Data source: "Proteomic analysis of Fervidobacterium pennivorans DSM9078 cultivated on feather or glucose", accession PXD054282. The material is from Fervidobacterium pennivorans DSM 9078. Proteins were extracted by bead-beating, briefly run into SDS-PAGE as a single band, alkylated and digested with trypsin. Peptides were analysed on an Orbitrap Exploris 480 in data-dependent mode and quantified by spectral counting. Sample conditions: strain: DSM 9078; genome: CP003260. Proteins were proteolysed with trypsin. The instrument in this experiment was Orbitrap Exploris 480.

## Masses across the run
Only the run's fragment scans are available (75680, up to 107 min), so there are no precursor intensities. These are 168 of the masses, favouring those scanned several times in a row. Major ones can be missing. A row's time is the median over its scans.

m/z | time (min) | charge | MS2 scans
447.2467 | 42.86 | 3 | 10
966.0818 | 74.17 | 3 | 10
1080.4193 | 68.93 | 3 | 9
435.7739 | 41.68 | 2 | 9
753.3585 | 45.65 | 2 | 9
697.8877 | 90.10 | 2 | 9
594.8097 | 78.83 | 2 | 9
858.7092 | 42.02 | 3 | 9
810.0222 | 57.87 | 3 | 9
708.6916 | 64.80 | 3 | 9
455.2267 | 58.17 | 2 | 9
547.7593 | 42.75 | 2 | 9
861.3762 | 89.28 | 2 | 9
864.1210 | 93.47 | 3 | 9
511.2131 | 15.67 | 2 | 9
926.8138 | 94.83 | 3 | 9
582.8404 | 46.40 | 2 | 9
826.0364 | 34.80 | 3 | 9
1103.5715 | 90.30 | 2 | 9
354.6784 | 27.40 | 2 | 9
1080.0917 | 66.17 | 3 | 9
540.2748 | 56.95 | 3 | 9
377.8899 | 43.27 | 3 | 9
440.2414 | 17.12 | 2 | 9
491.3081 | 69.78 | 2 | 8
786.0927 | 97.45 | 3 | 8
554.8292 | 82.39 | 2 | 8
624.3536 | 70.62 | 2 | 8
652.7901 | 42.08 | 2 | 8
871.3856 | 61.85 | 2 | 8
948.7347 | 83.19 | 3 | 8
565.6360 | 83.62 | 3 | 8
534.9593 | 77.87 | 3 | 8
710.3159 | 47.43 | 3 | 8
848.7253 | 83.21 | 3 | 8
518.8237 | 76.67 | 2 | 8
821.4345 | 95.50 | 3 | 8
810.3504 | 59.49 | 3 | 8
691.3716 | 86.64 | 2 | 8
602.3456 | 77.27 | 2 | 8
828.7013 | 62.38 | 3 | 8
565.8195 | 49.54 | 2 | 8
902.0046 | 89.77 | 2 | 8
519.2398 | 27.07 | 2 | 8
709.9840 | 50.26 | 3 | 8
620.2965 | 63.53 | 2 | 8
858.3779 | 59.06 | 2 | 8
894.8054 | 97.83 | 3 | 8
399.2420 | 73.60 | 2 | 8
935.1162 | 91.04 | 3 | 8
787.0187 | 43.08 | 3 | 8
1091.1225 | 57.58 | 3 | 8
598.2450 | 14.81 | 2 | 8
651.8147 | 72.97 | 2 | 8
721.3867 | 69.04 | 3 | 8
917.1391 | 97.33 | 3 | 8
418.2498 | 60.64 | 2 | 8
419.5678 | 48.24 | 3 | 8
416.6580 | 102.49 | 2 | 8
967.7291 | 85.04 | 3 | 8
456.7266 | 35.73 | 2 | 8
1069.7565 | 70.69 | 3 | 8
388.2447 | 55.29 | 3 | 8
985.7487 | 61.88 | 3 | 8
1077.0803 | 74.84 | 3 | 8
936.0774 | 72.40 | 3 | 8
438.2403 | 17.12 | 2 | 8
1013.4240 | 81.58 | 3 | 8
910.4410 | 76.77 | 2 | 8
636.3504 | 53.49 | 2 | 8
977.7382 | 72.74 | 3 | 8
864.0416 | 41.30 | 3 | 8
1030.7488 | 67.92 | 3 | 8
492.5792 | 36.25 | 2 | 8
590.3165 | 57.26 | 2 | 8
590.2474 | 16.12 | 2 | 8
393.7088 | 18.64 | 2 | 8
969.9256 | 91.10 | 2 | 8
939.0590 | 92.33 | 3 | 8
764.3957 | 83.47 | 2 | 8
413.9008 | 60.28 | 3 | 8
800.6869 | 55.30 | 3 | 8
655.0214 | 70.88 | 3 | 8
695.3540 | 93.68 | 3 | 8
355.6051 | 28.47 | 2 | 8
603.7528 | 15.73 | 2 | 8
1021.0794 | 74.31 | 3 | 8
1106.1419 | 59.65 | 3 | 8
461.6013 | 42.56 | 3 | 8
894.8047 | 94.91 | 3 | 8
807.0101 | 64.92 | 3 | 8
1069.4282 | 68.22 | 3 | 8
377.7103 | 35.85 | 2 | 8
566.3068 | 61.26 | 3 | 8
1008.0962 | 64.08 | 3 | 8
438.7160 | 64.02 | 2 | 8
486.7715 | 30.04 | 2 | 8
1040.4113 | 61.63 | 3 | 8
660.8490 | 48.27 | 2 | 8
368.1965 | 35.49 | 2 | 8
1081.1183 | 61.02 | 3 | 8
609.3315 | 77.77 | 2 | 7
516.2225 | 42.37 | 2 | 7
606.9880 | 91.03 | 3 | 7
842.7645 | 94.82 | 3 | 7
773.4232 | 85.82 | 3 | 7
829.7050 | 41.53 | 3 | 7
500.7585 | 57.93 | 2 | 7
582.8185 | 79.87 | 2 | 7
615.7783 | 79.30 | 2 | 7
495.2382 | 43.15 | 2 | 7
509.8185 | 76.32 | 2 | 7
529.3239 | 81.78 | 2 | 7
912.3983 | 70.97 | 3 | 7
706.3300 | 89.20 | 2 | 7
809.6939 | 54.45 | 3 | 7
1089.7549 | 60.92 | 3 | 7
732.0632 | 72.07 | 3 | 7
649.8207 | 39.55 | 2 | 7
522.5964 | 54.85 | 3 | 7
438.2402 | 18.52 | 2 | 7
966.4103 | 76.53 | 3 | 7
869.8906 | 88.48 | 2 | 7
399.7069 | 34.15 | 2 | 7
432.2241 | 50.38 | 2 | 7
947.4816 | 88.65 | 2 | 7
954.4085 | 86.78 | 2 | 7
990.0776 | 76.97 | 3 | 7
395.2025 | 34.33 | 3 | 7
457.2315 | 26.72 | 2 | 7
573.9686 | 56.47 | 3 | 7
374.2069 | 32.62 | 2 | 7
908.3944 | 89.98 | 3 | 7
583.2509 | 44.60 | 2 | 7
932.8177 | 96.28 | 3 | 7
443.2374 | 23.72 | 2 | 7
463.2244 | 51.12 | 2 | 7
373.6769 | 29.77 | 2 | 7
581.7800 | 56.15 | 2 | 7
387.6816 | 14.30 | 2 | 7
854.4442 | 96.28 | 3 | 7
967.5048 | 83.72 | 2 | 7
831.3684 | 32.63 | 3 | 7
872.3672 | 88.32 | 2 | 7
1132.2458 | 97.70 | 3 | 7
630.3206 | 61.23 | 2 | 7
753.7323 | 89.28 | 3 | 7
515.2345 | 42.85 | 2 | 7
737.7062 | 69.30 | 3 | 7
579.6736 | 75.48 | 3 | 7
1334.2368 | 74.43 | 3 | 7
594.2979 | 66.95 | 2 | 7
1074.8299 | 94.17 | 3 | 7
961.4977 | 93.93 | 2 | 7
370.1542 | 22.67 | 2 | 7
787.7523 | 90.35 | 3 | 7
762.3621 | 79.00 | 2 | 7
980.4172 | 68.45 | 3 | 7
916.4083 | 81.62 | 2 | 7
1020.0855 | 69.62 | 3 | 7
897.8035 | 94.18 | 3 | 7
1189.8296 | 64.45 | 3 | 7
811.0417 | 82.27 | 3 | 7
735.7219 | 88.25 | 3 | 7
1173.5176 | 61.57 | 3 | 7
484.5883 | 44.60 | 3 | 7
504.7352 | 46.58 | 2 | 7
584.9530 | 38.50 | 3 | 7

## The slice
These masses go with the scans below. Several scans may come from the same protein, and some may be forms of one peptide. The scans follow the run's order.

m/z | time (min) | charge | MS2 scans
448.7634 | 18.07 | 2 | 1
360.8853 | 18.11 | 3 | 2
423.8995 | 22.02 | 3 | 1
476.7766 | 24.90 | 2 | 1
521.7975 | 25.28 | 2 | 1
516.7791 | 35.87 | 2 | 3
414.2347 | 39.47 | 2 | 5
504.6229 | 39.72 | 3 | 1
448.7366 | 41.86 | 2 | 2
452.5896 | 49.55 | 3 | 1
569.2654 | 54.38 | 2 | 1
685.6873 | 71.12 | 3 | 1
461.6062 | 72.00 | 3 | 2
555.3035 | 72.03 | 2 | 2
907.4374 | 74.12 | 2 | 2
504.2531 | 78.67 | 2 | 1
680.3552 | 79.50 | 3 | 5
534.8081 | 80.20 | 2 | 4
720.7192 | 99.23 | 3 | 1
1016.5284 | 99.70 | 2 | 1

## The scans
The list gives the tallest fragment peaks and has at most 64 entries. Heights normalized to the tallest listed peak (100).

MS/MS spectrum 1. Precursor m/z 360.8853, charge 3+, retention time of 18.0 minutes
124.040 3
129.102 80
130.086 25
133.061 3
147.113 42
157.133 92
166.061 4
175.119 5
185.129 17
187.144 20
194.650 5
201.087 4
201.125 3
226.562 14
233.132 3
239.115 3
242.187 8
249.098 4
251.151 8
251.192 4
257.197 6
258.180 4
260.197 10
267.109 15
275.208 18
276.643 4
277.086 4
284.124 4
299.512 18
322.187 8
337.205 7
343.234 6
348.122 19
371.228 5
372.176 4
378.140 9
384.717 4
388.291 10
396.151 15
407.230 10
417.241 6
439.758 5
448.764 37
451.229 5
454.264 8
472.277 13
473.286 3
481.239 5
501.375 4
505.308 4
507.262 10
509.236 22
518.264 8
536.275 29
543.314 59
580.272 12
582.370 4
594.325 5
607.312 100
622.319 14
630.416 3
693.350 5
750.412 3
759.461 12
Top hit: AIHEELIKK
Probability: 0.99
Identified fragments:
  157.133 a2+
  129.102 y1-H2O+
  147.113 y1+
  448.764 y7++
  130.086 y1-NH3+
  509.236 int(IHEE)
  299.512 y7+++
  275.208 y2+
  185.129 b2+
  396.151 int(HEE)
  580.272 b5+
  759.461 y6+
  388.291 y3+
  378.140 int(HEE-H2O)
  322.187 b3+
  337.205 y8+++
  257.197 y2-H2O+
  371.228 y6-H2O++
  439.758 y7-H2O++
  451.229 b4+
  194.650 y3++
  693.350 b6+
  505.308 y8++
  501.375 y4+
  251.192 y4++
  372.176 int(EEL)
  258.180 y2-NH3+
  630.416 y5+

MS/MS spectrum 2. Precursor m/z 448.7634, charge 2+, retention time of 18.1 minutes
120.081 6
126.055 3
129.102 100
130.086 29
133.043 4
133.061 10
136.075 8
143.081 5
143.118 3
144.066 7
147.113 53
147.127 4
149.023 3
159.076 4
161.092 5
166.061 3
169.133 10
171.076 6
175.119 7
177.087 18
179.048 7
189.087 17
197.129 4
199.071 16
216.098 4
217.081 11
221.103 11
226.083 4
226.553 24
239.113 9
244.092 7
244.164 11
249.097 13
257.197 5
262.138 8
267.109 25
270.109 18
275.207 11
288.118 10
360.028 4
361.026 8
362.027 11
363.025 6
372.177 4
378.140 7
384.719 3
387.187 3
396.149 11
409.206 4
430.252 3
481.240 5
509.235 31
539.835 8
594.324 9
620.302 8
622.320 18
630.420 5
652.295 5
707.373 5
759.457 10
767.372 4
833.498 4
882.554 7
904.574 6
Top hit: HEELLKK
Probability: 0.50
Other possibilities: HEELIKK (0.50)
Identified fragments (top candidate):
  129.102 y1-H2O+
  147.113 y1+
  509.235 b4+
  130.086 y1-NH3+
  267.109 b2+
  622.320 b5+
  249.097 b2-H2O+
  396.149 b3+
  275.207 y2+
  759.457 y6+
  594.324 a5+
  239.113 a2+
  378.140 b3-H2O+
  481.240 a4+
  257.197 y2-H2O+
  630.420 y5+
  372.177 int(EEL)

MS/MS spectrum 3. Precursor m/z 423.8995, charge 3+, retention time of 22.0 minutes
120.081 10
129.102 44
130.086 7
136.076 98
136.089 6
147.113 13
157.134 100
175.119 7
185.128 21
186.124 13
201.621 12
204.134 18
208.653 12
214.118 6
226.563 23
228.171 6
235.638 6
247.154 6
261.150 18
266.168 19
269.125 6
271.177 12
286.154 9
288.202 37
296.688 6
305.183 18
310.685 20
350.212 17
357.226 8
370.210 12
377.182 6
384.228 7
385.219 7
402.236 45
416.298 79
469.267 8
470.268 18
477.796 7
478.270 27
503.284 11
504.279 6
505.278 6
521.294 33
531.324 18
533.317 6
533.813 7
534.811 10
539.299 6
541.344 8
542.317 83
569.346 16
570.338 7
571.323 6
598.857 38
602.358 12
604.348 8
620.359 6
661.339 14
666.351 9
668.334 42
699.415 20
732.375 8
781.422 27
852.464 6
Top hit: VKNVYYTPTGK
Probability: 0.99
Identified fragments:
  136.076 imm. Y
  402.236 y4+
  129.102 y1-H2O+
  204.134 y2+
  305.183 y3+
  147.113 y1+
  186.124 y2-H2O+
  201.621 y4++
  503.284 y5+
  666.351 y6+
  604.348 b5+
  384.228 y4-H2O+
  130.086 y1-NH3+
  505.278 int(KNVY)
  377.182 int(NVY)
  228.171 b2+

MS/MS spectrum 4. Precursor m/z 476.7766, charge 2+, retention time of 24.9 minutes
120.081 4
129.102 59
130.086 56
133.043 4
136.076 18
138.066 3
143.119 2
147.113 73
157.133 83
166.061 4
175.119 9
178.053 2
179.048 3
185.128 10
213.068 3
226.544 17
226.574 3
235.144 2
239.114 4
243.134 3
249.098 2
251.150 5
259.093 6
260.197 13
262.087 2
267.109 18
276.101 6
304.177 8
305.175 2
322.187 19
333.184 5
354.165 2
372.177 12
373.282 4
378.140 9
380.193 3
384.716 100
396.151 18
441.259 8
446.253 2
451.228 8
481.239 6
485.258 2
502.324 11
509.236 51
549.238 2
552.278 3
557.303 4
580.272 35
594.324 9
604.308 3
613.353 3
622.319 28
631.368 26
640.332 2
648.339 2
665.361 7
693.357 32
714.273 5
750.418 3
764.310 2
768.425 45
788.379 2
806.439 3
Relative to scan 1, this peptide measures about 128.10 Da lighter. The peaks in common include scan 1's b2+, b3+, b4+, b5+, b6+ and y1+. Moved by the same mass, divided by the ion's charge: that scan's y3+ to 260.197 (y2+ here), y4+ to 373.282 (y3+ here), y5+ to 502.324 (y4+ here), y6+ to 631.368 (y5+ here), y7++ to 384.716 (y6++ here).
Top hit: AIHEELIK
Probability: 0.99
Identified fragments:
  384.716 y6++
  157.133 a2+
  147.113 y1+
  129.102 y1-H2O+
  130.086 y1-NH3+
  509.236 int(IHEE)
  768.425 y6+
  580.272 b5+
  693.357 b6+
  631.368 y5+
  322.187 b3+
  396.151 int(HEE)
  267.109 int(HE)
  260.197 y2+
  372.177 int(EEL)
  502.324 y4+
  185.128 b2+
  378.140 int(HEE-H2O)
  304.177 b3-H2O+
  441.259 y7++
  451.228 b4+
  665.361 a6+
  259.093 int(EE)
  251.150 int(IH)
  373.282 y3+
  239.114 int(HE-CO)
  613.353 y5-H2O+
  750.418 y6-H2O+
  243.134 int(EL)
  552.278 a5+
  806.439 b7+
  380.193 int(IHE)
  249.098 int(HE-H2O)
  485.258 int(EELI)
  354.165 int(EEL-H2O)

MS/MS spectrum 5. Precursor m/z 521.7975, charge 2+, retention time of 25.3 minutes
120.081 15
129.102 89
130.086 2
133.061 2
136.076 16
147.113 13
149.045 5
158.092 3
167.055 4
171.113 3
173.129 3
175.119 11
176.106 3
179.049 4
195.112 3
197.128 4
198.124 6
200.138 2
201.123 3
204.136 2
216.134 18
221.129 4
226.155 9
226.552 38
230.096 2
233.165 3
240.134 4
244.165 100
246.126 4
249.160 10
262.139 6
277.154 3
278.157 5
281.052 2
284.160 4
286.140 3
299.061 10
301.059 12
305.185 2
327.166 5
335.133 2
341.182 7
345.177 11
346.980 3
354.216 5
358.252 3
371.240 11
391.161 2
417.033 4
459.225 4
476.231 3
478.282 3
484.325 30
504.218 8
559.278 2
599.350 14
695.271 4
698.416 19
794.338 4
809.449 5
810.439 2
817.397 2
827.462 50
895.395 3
Top hit: SKEVDIPVR
Probability: 0.99
Identified fragments:
  827.462 y7+
  484.325 y4+
  698.416 y6+
  216.134 b2+
  599.350 y5+
  345.177 b3+
  175.119 y1+
  371.240 y3+
  198.124 b2-H2O+
  354.216 y3-NH3+
  327.166 b3-H2O+
  809.449 y7-H2O+
  158.092 y1-NH3+
  478.282 y8++
  810.439 y7-NH3+
  559.278 b5+

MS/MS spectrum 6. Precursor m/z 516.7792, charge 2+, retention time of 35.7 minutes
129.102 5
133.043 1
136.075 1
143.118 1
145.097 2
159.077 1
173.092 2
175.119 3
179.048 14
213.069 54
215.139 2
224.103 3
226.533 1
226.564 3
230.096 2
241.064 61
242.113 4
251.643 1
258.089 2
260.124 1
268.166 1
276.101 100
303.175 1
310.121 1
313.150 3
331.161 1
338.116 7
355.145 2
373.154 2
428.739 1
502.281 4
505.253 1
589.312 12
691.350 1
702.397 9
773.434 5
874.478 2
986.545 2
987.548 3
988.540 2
Top hit: ASTAISPMVR
Probability: 0.90
Identified fragments:
  589.312 y5+
  702.397 y6+
  773.434 y7+
  502.281 y4+
  242.113 b3-H2O+
  313.150 b4-H2O+
  175.119 y1+
  874.478 y8+
  159.077 b2+
  428.739 y8-H2O++
  331.161 b4+
  260.124 b3+

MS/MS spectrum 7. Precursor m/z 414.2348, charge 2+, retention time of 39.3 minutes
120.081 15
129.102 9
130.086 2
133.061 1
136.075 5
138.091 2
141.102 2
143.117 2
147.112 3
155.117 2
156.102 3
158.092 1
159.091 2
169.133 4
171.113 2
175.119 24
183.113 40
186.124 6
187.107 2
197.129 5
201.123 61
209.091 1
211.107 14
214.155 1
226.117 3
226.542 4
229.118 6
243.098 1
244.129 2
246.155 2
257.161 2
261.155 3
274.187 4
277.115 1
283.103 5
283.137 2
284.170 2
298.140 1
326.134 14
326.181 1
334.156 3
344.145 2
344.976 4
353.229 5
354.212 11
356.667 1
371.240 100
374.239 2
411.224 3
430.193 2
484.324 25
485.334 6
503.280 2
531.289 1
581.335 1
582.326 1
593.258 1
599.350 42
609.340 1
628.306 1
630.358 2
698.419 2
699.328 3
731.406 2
Against scan 5, the neutral mass is about 215.13 Da lighter. Recurring here: scan 5's y1+, y3+, y4+, y5+ and y6+. Moved by the same mass: scan 5's b5+ to 344.145 (b3+ here).
Top hit: EVDIPVR
Probability: 0.99
Identified fragments:
  371.240 y3+
  201.123 a2+
  599.350 y5+
  484.324 y4+
  175.119 y1+
  211.107 b2-H2O+
  326.134 b3-H2O+
  354.212 y3-NH3+
  229.118 b2+
  353.229 y3-H2O+
  197.129 int(PV)
  274.187 y2+
  169.133 int(PV-CO)
  698.419 y6+
  344.145 b3+
  257.161 y2-NH3+
  158.092 y1-NH3+
  582.326 y5-NH3+
  581.335 y5-H2O+

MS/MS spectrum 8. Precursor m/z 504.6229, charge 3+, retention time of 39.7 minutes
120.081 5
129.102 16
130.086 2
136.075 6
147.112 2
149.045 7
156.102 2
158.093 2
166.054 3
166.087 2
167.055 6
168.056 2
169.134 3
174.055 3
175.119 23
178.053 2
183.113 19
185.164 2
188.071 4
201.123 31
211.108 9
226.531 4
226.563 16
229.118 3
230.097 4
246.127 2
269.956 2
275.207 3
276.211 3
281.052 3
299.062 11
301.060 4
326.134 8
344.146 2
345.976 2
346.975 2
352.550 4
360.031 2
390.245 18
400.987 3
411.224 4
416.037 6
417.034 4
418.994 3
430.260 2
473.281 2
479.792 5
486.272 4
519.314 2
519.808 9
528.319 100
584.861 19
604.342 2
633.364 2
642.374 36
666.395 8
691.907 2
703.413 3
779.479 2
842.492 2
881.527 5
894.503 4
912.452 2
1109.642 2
Relative to scan 7, this peptide measures about 684.39 Da heavier. Recurring here: scan 7's b2+, b3+ and y1+.
Top hit: EVDIPVRVVDSKR
Probability: 0.99
Identified fragments:
  528.319 y9++
  642.374 y11++
  201.123 a2+
  175.119 y1+
  584.861 y10++
  390.245 y3+
  519.808 y9-NH3++
  211.108 b2-H2O+
  326.134 b3-H2O+
  666.395 int(PVRVVD)
  479.792 y8++
  229.118 b2+
  703.413 y6+
  691.907 y12++
  158.093 y1-NH3+
  842.492 y7-NH3+
  519.314 y9-H2O++
  633.364 y11-H2O++
  604.342 y5+
  430.260 y7++
  344.146 b3+

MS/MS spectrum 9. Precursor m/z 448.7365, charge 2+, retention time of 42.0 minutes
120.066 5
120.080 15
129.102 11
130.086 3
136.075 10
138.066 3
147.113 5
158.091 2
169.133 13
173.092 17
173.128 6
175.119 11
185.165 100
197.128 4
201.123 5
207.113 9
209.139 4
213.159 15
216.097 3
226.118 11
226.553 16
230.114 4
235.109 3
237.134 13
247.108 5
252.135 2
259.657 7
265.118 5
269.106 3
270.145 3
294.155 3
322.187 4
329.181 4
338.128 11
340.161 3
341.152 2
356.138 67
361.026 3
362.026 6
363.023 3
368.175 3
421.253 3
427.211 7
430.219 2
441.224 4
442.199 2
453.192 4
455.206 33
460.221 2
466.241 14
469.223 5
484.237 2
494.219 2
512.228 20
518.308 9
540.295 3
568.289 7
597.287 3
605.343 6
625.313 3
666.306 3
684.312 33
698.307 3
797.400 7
Top hit: VISMHVGPG
Probability: 0.99
Identified fragments:
  185.165 a2+
  356.138 int(SMH)
  455.206 int(SMHV)
  684.312 y7+
  173.092 y2+
  213.159 b2+
  466.241 y5+
  338.128 int(SMH-H2O)
  568.289 b5+
  797.400 y8+
  469.223 int(ISMH)
  230.114 y3+
  329.181 y4+
  294.155 int(HVG)
  540.295 a5+
  597.287 y6+
  666.306 y7-H2O+
  368.175 int(MHV)

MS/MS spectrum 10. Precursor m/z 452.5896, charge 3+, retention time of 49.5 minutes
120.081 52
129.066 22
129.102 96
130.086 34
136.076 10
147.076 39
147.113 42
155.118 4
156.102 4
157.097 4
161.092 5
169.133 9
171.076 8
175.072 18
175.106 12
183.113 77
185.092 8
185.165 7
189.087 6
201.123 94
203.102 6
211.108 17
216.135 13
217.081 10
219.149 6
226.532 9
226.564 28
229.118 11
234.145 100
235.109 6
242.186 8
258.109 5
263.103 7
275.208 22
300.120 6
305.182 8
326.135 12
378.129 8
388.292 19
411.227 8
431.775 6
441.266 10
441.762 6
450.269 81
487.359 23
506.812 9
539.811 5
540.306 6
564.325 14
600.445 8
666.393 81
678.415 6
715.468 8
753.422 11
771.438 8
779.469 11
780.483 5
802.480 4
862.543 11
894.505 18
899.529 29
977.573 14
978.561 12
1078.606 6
Compared with scan 8, this peptide measures about 156.10 Da lighter. Shared peaks include that scan's b2+. Shifted by that mass, divided by the ion's charge: scan 8's y3+ to 234.145 (y2+ here), y9++ to 450.269 (y8++ here), y10++ to 506.812 (y9++ here), y11++ to 564.325 (y10++ here).
Top hit: EVDIPVRVVDSK
Probability: 0.99
Identified fragments:
  234.145 y2+
  129.102 y1-H2O+
  201.123 a2+
  666.393 int(PVRVVD)
  450.269 y8++
  147.113 y1+
  130.086 y1-NH3+
  899.529 y8+
  211.108 b2-H2O+
  564.325 y10++
  216.135 y2-H2O+
  326.135 b3-H2O+
  229.118 b2+
  441.266 y8-H2O++
  506.812 y9++
  802.480 y7+

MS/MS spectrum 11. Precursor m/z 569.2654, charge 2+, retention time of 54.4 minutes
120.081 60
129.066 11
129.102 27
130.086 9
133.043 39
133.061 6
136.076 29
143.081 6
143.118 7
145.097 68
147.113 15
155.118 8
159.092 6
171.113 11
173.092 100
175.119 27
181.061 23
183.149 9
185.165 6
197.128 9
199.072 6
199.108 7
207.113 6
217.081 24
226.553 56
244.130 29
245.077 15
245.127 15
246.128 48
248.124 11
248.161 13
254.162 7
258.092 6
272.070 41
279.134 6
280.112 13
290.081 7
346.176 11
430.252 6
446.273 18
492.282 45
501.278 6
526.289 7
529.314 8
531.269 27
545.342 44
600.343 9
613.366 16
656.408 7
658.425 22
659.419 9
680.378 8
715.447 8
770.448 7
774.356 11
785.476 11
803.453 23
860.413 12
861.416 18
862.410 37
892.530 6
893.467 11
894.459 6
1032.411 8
Top hit: DEGNMVPFTK
Probability: 0.75
Identified fragments:
  120.081 imm. F
  492.282 y4+
  129.102 y1-H2O+
  217.081 a2+
  245.077 b2+
  147.113 y1+
  248.161 y2+
  130.086 y1-NH3+

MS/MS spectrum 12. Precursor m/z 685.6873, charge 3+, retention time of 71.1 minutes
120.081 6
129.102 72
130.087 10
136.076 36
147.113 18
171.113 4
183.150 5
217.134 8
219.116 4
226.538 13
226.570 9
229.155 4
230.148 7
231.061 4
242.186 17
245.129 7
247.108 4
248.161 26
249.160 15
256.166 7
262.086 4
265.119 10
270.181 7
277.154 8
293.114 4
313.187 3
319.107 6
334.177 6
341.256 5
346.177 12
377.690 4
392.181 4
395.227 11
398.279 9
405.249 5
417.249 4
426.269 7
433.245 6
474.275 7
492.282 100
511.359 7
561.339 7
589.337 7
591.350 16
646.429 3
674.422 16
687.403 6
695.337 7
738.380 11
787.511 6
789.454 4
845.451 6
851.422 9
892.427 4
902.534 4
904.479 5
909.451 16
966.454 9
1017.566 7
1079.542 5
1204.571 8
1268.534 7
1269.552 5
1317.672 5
Top hit: IKVGIYIDDEGNM(ox)VPFTK
Probability: 0.99
Identified fragments:
  492.282 y4+
  129.102 y1-H2O+
  136.076 imm. Y
  248.161 y2+
  147.113 y1+
  242.186 b2+
  591.350 y5+
  674.422 b6+
  909.451 y8+
  249.160 int(IY-CO)
  346.177 int(PFT)
  395.227 y3+
  738.380 y6+
  130.087 y1-NH3+
  398.279 b4+
  277.154 int(IY)
  217.134 int(PF-CO)
  1017.566 b9+
  270.181 int(VGI)
  245.129 int(PF)
  1268.534 y11+
  474.275 y4-H2O+
  230.148 y2-H2O+
  511.359 b5+
  120.081 imm. F
  845.451 y8-CH4SO+
  433.245 int(VGIY)
  787.511 b7+
  334.177 int(GIY)
  319.107 int(GNM(ox))
  341.256 b3+
  1317.672 b12+
  902.534 b8+
  171.113 int(GI)
  392.181 int(YID)
  892.427 y8-NH3+
  231.061 int(DD)
  262.086 int(NM(ox))
  646.429 a6+

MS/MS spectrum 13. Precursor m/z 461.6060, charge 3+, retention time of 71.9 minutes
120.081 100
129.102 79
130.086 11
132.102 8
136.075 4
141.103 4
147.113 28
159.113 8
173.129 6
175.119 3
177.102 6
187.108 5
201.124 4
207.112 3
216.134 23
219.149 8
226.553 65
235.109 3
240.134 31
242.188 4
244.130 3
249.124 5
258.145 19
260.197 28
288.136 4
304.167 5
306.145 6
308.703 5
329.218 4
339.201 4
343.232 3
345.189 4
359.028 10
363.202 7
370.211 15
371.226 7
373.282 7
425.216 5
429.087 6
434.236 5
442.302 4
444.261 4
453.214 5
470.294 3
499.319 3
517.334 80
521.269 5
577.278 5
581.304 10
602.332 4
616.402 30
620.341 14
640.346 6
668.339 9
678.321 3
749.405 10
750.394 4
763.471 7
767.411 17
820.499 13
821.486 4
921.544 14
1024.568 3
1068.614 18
Top hit: VSKFTGFVGSLLK
Probability: 0.99
Identified fragments:
  120.081 imm. F
  517.334 y5+
  129.102 y1-H2O+
  240.134 int(GSL-H2O)
  616.402 y6+
  147.113 y1+
  260.197 y2+
  216.134 int(SK)
  258.145 int(GSL)
  1068.614 y10+
  767.411 b7+
  921.544 y9+
  620.341 b6+
  820.499 y8+
  130.086 y1-NH3+
  749.405 b7-H2O+
  159.113 a2+
  763.471 y7+
  363.202 int(SKF)
  373.282 y3+
  306.145 int(FTG)
  173.129 int(SL-CO)
  304.167 int(GFV)
  187.108 b2+
  453.214 int(FTGF)
  308.703 y6++
  249.124 int(FT)
  602.332 b6-H2O+
  288.136 int(FTG-H2O)
  201.124 int(SL)
  242.188 y2-H2O+
  442.302 y4-H2O+
  750.394 b7-NH3+
  444.261 b4-H2O+
  244.130 int(VGS)
  499.319 y5-H2O+

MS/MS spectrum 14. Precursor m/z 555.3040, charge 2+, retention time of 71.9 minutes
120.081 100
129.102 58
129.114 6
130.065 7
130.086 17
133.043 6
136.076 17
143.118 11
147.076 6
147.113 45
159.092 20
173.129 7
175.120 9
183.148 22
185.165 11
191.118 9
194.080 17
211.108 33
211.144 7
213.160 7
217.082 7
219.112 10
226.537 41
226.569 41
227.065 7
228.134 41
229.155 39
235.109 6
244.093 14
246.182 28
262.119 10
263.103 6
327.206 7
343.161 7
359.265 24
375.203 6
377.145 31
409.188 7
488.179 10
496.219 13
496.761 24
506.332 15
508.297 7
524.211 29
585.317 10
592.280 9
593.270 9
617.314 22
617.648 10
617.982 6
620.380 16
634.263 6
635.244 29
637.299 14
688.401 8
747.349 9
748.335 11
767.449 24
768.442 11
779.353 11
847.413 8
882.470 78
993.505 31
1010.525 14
Top hit: VQDFNFLVK
Probability: 0.99
Identified fragments:
  120.081 imm. F
  882.470 y7+
  129.102 y1-H2O+
  147.113 y1+
  228.134 b2+
  229.155 y2-NH3+
  211.108 b2-NH3+
  993.505 y8-NH3+
  377.145 int(DFN)
  524.211 int(DFNF)
  246.182 y2+
  496.761 y8-H2O++
  359.265 y3+
  767.449 y6+
  130.086 y1-NH3+
  620.380 y5+
  506.332 y4+
  1010.525 y8+
  244.093 int(QD)
  185.165 int(LV-CO)
  262.119 int(FN)
  343.161 b3+
  409.188 int(FNF)
  213.160 int(LV)
  235.109 int(DF-CO)
  263.103 int(DF)
  375.203 int(NFL)

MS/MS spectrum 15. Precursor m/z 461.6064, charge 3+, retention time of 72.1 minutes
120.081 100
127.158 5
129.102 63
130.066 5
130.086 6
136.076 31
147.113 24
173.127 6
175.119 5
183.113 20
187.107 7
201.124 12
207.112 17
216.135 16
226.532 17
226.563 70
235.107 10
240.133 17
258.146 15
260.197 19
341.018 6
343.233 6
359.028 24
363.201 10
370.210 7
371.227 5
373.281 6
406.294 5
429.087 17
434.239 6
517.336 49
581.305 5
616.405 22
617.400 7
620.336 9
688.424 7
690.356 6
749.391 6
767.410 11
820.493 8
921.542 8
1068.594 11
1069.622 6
The same precursor as scan 13 and at about the same time. The peaks in common include scan 13's b7+, y1+, y2+, y3+, y5+, y6+, y8+ and y9+.
Top hit: VSKFTGFVGSLLK
Probability: 0.99
Identified fragments:
  120.081 imm. F
  129.102 y1-H2O+
  517.336 y5+
  147.113 y1+
  616.405 y6+
  183.113 int(SL-H2O)
  260.197 y2+
  240.133 int(GSL-H2O)
  216.135 int(SK)
  258.146 int(GSL)
  201.124 int(SL)
  767.410 b7+
  363.201 int(SKF)
  620.336 b6+
  820.493 y8+
  921.542 y9+
  187.107 b2+
  130.086 y1-NH3+
  434.239 int(KFTG)
  173.127 int(SL-CO)
  373.281 y3+
  371.227 int(GSLL)

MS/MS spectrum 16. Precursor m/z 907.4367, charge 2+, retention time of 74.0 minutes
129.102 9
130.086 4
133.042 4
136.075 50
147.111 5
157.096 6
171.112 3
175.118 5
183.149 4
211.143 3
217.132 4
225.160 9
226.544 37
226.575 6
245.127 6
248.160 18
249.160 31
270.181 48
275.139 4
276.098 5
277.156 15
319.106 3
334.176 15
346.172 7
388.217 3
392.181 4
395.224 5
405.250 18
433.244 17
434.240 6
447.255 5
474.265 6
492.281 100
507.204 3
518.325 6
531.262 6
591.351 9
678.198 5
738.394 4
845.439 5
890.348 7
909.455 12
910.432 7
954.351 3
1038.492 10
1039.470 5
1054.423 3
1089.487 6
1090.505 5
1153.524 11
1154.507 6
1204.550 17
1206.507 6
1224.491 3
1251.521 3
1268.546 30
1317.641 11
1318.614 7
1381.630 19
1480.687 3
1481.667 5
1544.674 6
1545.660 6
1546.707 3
Relative to scan 12, the neutral mass is about 241.18 Da lighter. Shared peaks include that scan's y1+, y2+, y3+, y4+, y5+, y6+, y8+ and y11+. Moved by the same mass: scan 12's b4+ to 157.096 (b2+ here), b5+ to 270.181 (b3+ here), b6+ to 433.244 (b4+ here).
Top hit: VGIYIDDEGNM(ox)VPFTK
Probability: 0.99
Identified fragments:
  492.281 y4+
  136.075 imm. Y
  270.181 b3+
  249.160 int(IY-CO)
  1268.546 y11+
  1381.630 y12+
  248.160 y2+
  405.250 a4+
  433.244 b4+
  1204.550 y11-CH4SO+
  277.156 int(IY)
  334.176 int(GIY)
  909.455 y8+
  1153.524 y10+
  1038.492 y9+
  591.351 y5+
  129.102 a2+
  474.265 y4-H2O+
  245.127 int(PF)
  157.096 b2+
  1206.507 b11-NH3+
  1544.674 y13+
  147.111 y1+
  395.224 y3+
  217.132 int(PF-CO)
  738.394 y6+
  130.086 y1-NH3+
  392.181 int(YID)
  319.106 int(GNM(ox))
  171.112 int(GI)
  1480.687 y13-CH4SO+
  1251.521 y11-NH3+

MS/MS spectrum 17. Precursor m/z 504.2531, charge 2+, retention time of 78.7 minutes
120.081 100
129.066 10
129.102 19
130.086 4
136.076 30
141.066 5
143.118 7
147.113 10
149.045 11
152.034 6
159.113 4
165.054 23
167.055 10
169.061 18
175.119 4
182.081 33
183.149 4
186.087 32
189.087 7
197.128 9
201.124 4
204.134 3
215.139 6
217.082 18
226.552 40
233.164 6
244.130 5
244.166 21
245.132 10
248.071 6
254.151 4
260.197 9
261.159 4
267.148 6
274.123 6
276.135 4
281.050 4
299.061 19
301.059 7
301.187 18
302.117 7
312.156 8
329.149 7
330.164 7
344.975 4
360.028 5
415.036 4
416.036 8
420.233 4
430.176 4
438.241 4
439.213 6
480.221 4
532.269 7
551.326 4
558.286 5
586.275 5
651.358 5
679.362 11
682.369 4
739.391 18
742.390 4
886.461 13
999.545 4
Top hit: unidentified

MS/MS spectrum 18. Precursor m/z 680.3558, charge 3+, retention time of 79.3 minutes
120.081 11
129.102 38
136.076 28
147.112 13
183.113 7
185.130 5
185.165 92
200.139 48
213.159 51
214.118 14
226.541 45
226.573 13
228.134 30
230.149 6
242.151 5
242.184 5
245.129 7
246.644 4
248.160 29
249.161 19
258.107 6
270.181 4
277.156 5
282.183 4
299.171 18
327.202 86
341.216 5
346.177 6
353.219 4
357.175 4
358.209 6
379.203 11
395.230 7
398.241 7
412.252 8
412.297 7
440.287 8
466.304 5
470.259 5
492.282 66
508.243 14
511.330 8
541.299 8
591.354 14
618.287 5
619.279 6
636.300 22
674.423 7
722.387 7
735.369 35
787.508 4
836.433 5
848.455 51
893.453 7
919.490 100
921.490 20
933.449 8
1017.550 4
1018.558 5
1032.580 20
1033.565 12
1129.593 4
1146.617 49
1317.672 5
Against scan 12, this peptide measures about 15.99 Da lighter. Recurring here: scan 12's b7+, b9+, b12+, y1+, y2+, y3+, y4+ and y5+. Shifted by that mass: that scan's y6+ to 722.387, y8+ to 893.453.
Top hit: IKVGIYIDDEGNMVPFTK
Probability: 0.99
Identified fragments:
  492.282 y4+
  1146.617 b10+
  129.102 y1-H2O+
  248.160 y2+
  136.076 imm. Y
  591.354 y5+
  147.112 y1+
  120.081 imm. F
  674.423 b6+
  722.387 y6+
  893.453 y8+
  395.230 y3+
  230.149 y2-H2O+
  346.177 int(PFT)
  836.433 y7+
  1317.672 b12+
  242.184 b2+
  1018.558 b9+ 13C
  1017.550 b9+
  1129.593 b10-NH3+
  246.644 y4++
  270.181 int(VGI)
  787.508 b7+
Looks chimeric with: LVNIALVQEMTK [z=2] - b2+ 213.159, b3+ 327.202, y3+ 379.203, b4+ 440.287, y4+ 508.243, y5+ 636.300, y6+ 735.369, y7+ 848.455, y8+ 919.490, y9+ 1032.580

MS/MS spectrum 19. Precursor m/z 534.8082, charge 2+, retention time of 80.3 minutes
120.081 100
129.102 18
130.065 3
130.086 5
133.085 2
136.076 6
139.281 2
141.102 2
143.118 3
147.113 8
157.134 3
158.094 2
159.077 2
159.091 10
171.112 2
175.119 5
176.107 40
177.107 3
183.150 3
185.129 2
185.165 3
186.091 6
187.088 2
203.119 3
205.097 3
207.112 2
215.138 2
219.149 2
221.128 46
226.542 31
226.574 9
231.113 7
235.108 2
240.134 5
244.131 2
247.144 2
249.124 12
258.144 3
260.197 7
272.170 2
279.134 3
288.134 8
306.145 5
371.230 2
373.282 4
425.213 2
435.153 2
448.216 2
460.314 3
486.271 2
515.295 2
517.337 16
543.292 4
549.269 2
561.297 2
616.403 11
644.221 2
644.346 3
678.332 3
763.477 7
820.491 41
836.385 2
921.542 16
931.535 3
Compared with scan 13, this peptide measures about 314.19 Da lighter. Shared peaks include scan 13's y1+, y2+, y3+, y5+, y6+, y7+, y8+ and y9+. Shifted by that mass: scan 13's b6+ to 306.145 (b3+ here).
Top hit: FTGFVGSLLK
Probability: 0.99
Identified fragments:
  120.081 imm. F
  221.128 a2+
  820.491 y8+
  129.102 y1-H2O+
  921.542 y9+
  517.337 y5+
  249.124 b2+
  616.403 y6+
  288.134 b3-H2O+
  147.113 y1+
  231.113 b2-H2O+
  260.197 y2+
  763.477 y7+
  130.086 y1-NH3+
  240.134 int(GSL-H2O)
  306.145 b3+
  373.282 y3+
  258.144 int(GSL)
  460.314 y4+
  205.097 int(GF)
  159.077 int(TG)
  244.131 int(VGS)
  371.230 int(GSLL)
  247.144 int(FV)
  219.149 int(FV-CO)

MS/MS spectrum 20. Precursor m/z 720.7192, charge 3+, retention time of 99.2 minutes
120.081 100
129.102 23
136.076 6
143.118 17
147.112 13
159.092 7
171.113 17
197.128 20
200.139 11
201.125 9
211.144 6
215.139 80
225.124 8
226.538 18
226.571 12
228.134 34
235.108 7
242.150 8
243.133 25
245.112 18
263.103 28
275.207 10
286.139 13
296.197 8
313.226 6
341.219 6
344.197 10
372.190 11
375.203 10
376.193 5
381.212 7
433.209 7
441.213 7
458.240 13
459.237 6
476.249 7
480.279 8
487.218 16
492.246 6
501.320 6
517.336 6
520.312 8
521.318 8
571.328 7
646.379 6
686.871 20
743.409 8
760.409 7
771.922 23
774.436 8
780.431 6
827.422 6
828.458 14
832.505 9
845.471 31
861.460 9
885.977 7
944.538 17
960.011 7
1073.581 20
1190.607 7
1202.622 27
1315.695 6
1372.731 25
Top hit: ELFDLGLGLEEVAQELEKK
Probability: 0.99
Identified fragments:
  120.081 imm. F
  215.139 a2+
  228.134 int(GLG)
  845.471 y7+
  263.103 int(FD)
  1202.622 y10+
  1372.731 y12+
  243.133 b2+
  771.922 y14++
  129.102 y1-H2O+
  686.871 y12++
  1073.581 y9+
  143.118 int(LG-CO)
  171.113 int(LG)
  944.538 y8+
  487.218 b4-H2O+
  828.458 y15++
  147.112 y1+
  286.139 int(DLG)
  372.190 b3-H2O+
  275.207 y2+
  743.409 y13++
  774.436 y6+
  225.124 b2-H2O+
  885.977 y16++
  235.108 int(FD-CO)
  433.209 int(FDLG)
  341.219 int(LGLG)
  646.379 y5+
  517.336 y4+
  827.422 b8-H2O+

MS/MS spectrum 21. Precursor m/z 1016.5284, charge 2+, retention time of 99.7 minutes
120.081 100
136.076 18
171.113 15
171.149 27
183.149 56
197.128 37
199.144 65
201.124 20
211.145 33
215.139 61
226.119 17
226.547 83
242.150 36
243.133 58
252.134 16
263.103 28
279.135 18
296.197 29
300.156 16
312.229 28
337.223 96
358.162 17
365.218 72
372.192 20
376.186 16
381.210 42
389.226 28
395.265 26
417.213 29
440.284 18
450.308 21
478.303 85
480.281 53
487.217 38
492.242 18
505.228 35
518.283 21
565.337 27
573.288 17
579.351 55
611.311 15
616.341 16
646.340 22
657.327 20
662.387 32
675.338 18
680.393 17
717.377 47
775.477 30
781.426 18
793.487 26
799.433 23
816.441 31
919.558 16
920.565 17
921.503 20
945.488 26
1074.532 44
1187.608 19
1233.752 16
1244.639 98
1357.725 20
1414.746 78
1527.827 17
Relative to scan 20, this peptide measures about 128.09 Da lighter. The peaks in common include scan 20's b2+. Shifted by that mass: that scan's y5+ to 518.283 (y4+ here), y6+ to 646.340 (y5+ here), y7+ to 717.377 (y6+ here), y8+ to 816.441 (y7+ here), y9+ to 945.488 (y8+ here).
Top hit: ELFDLGLGLEEVAQELEK
Probability: 0.99
Identified fragments:
  120.081 imm. F
  1244.639 y11+
  1414.746 y13+
  215.139 a2+
  243.133 b2+
  717.377 y6+
  1074.532 y9+
  487.217 b4-H2O+
  505.228 b4+
  816.441 y7+
  945.488 y8+
  646.340 y5+
  518.283 y4+
  372.192 b3-H2O+
  1357.725 y12+
  657.327 b6-H2O+
  1187.608 y10+
  675.338 b6+
  1527.827 y14+
  358.162 int(EEV)
  300.156 int(GLE)
  376.186 int(LFD)

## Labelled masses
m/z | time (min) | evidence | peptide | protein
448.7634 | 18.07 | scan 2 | HEELLKK (I or L uncertain) | EDD domain protein, DegV family (H9UAM3)
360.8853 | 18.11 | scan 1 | AIHEELIKK | EDD domain protein, DegV family (H9UAM3)
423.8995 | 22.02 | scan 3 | VKNVYYTPTGK | EDD domain protein, DegV family (H9UAM3)
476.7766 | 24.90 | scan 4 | AIHEELIK | EDD domain protein, DegV family (H9UAM3)
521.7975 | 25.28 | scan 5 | SKEVDIPVR | EDD domain protein, DegV family (H9UAM3)
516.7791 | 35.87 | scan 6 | ASTAISPMVR | EDD domain protein, DegV family (H9UAM3)
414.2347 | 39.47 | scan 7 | EVDIPVR | EDD domain protein, DegV family (H9UAM3)
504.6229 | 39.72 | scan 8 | EVDIPVRVVDSKR | EDD domain protein, DegV family (H9UAM3)
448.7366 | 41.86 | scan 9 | VISMHVGPG | EDD domain protein, DegV family (H9UAM3)
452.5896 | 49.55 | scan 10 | EVDIPVRVVDSK | EDD domain protein, DegV family (H9UAM3)
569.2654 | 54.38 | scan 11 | DEGNMVPFTK (uncertain) | EDD domain protein, DegV family (H9UAM3), if the peptide is right
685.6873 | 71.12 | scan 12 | IKVGIYIDDEGNM(ox)VPFTK | EDD domain protein, DegV family (H9UAM3)
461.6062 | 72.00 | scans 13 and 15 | VSKFTGFVGSLLK | EDD domain protein, DegV family (H9UAM3)
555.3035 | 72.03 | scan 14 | VQDFNFLVK | EDD domain protein, DegV family (H9UAM3)
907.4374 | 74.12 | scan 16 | VGIYIDDEGNM(ox)VPFTK | EDD domain protein, DegV family (H9UAM3)
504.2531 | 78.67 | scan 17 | unassigned | -
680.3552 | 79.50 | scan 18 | IKVGIYIDDEGNMVPFTK | EDD domain protein, DegV family (H9UAM3)
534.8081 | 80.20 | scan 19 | FTGFVGSLLK | EDD domain protein, DegV family (H9UAM3)
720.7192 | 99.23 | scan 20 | ELFDLGLGLEEVAQELEKK | EDD domain protein, DegV family (H9UAM3)
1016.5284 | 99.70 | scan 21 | ELFDLGLGLEEVAQELEK | EDD domain protein, DegV family (H9UAM3)

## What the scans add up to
- Scans 1, 2, 3, 4, 5, 6, 7, 8, 9, 10, 12, 13, 14, 15, 16, 18, 19, 20 and 21: 17 peptides of EDD domain protein, DegV family (Ferpe_0426, H9UAM3). These scans cover residues 111-135, 139-157, 169-177, 181-211, 217-225 and 263-282 of its 291 residues. Scan 11 may belong here too.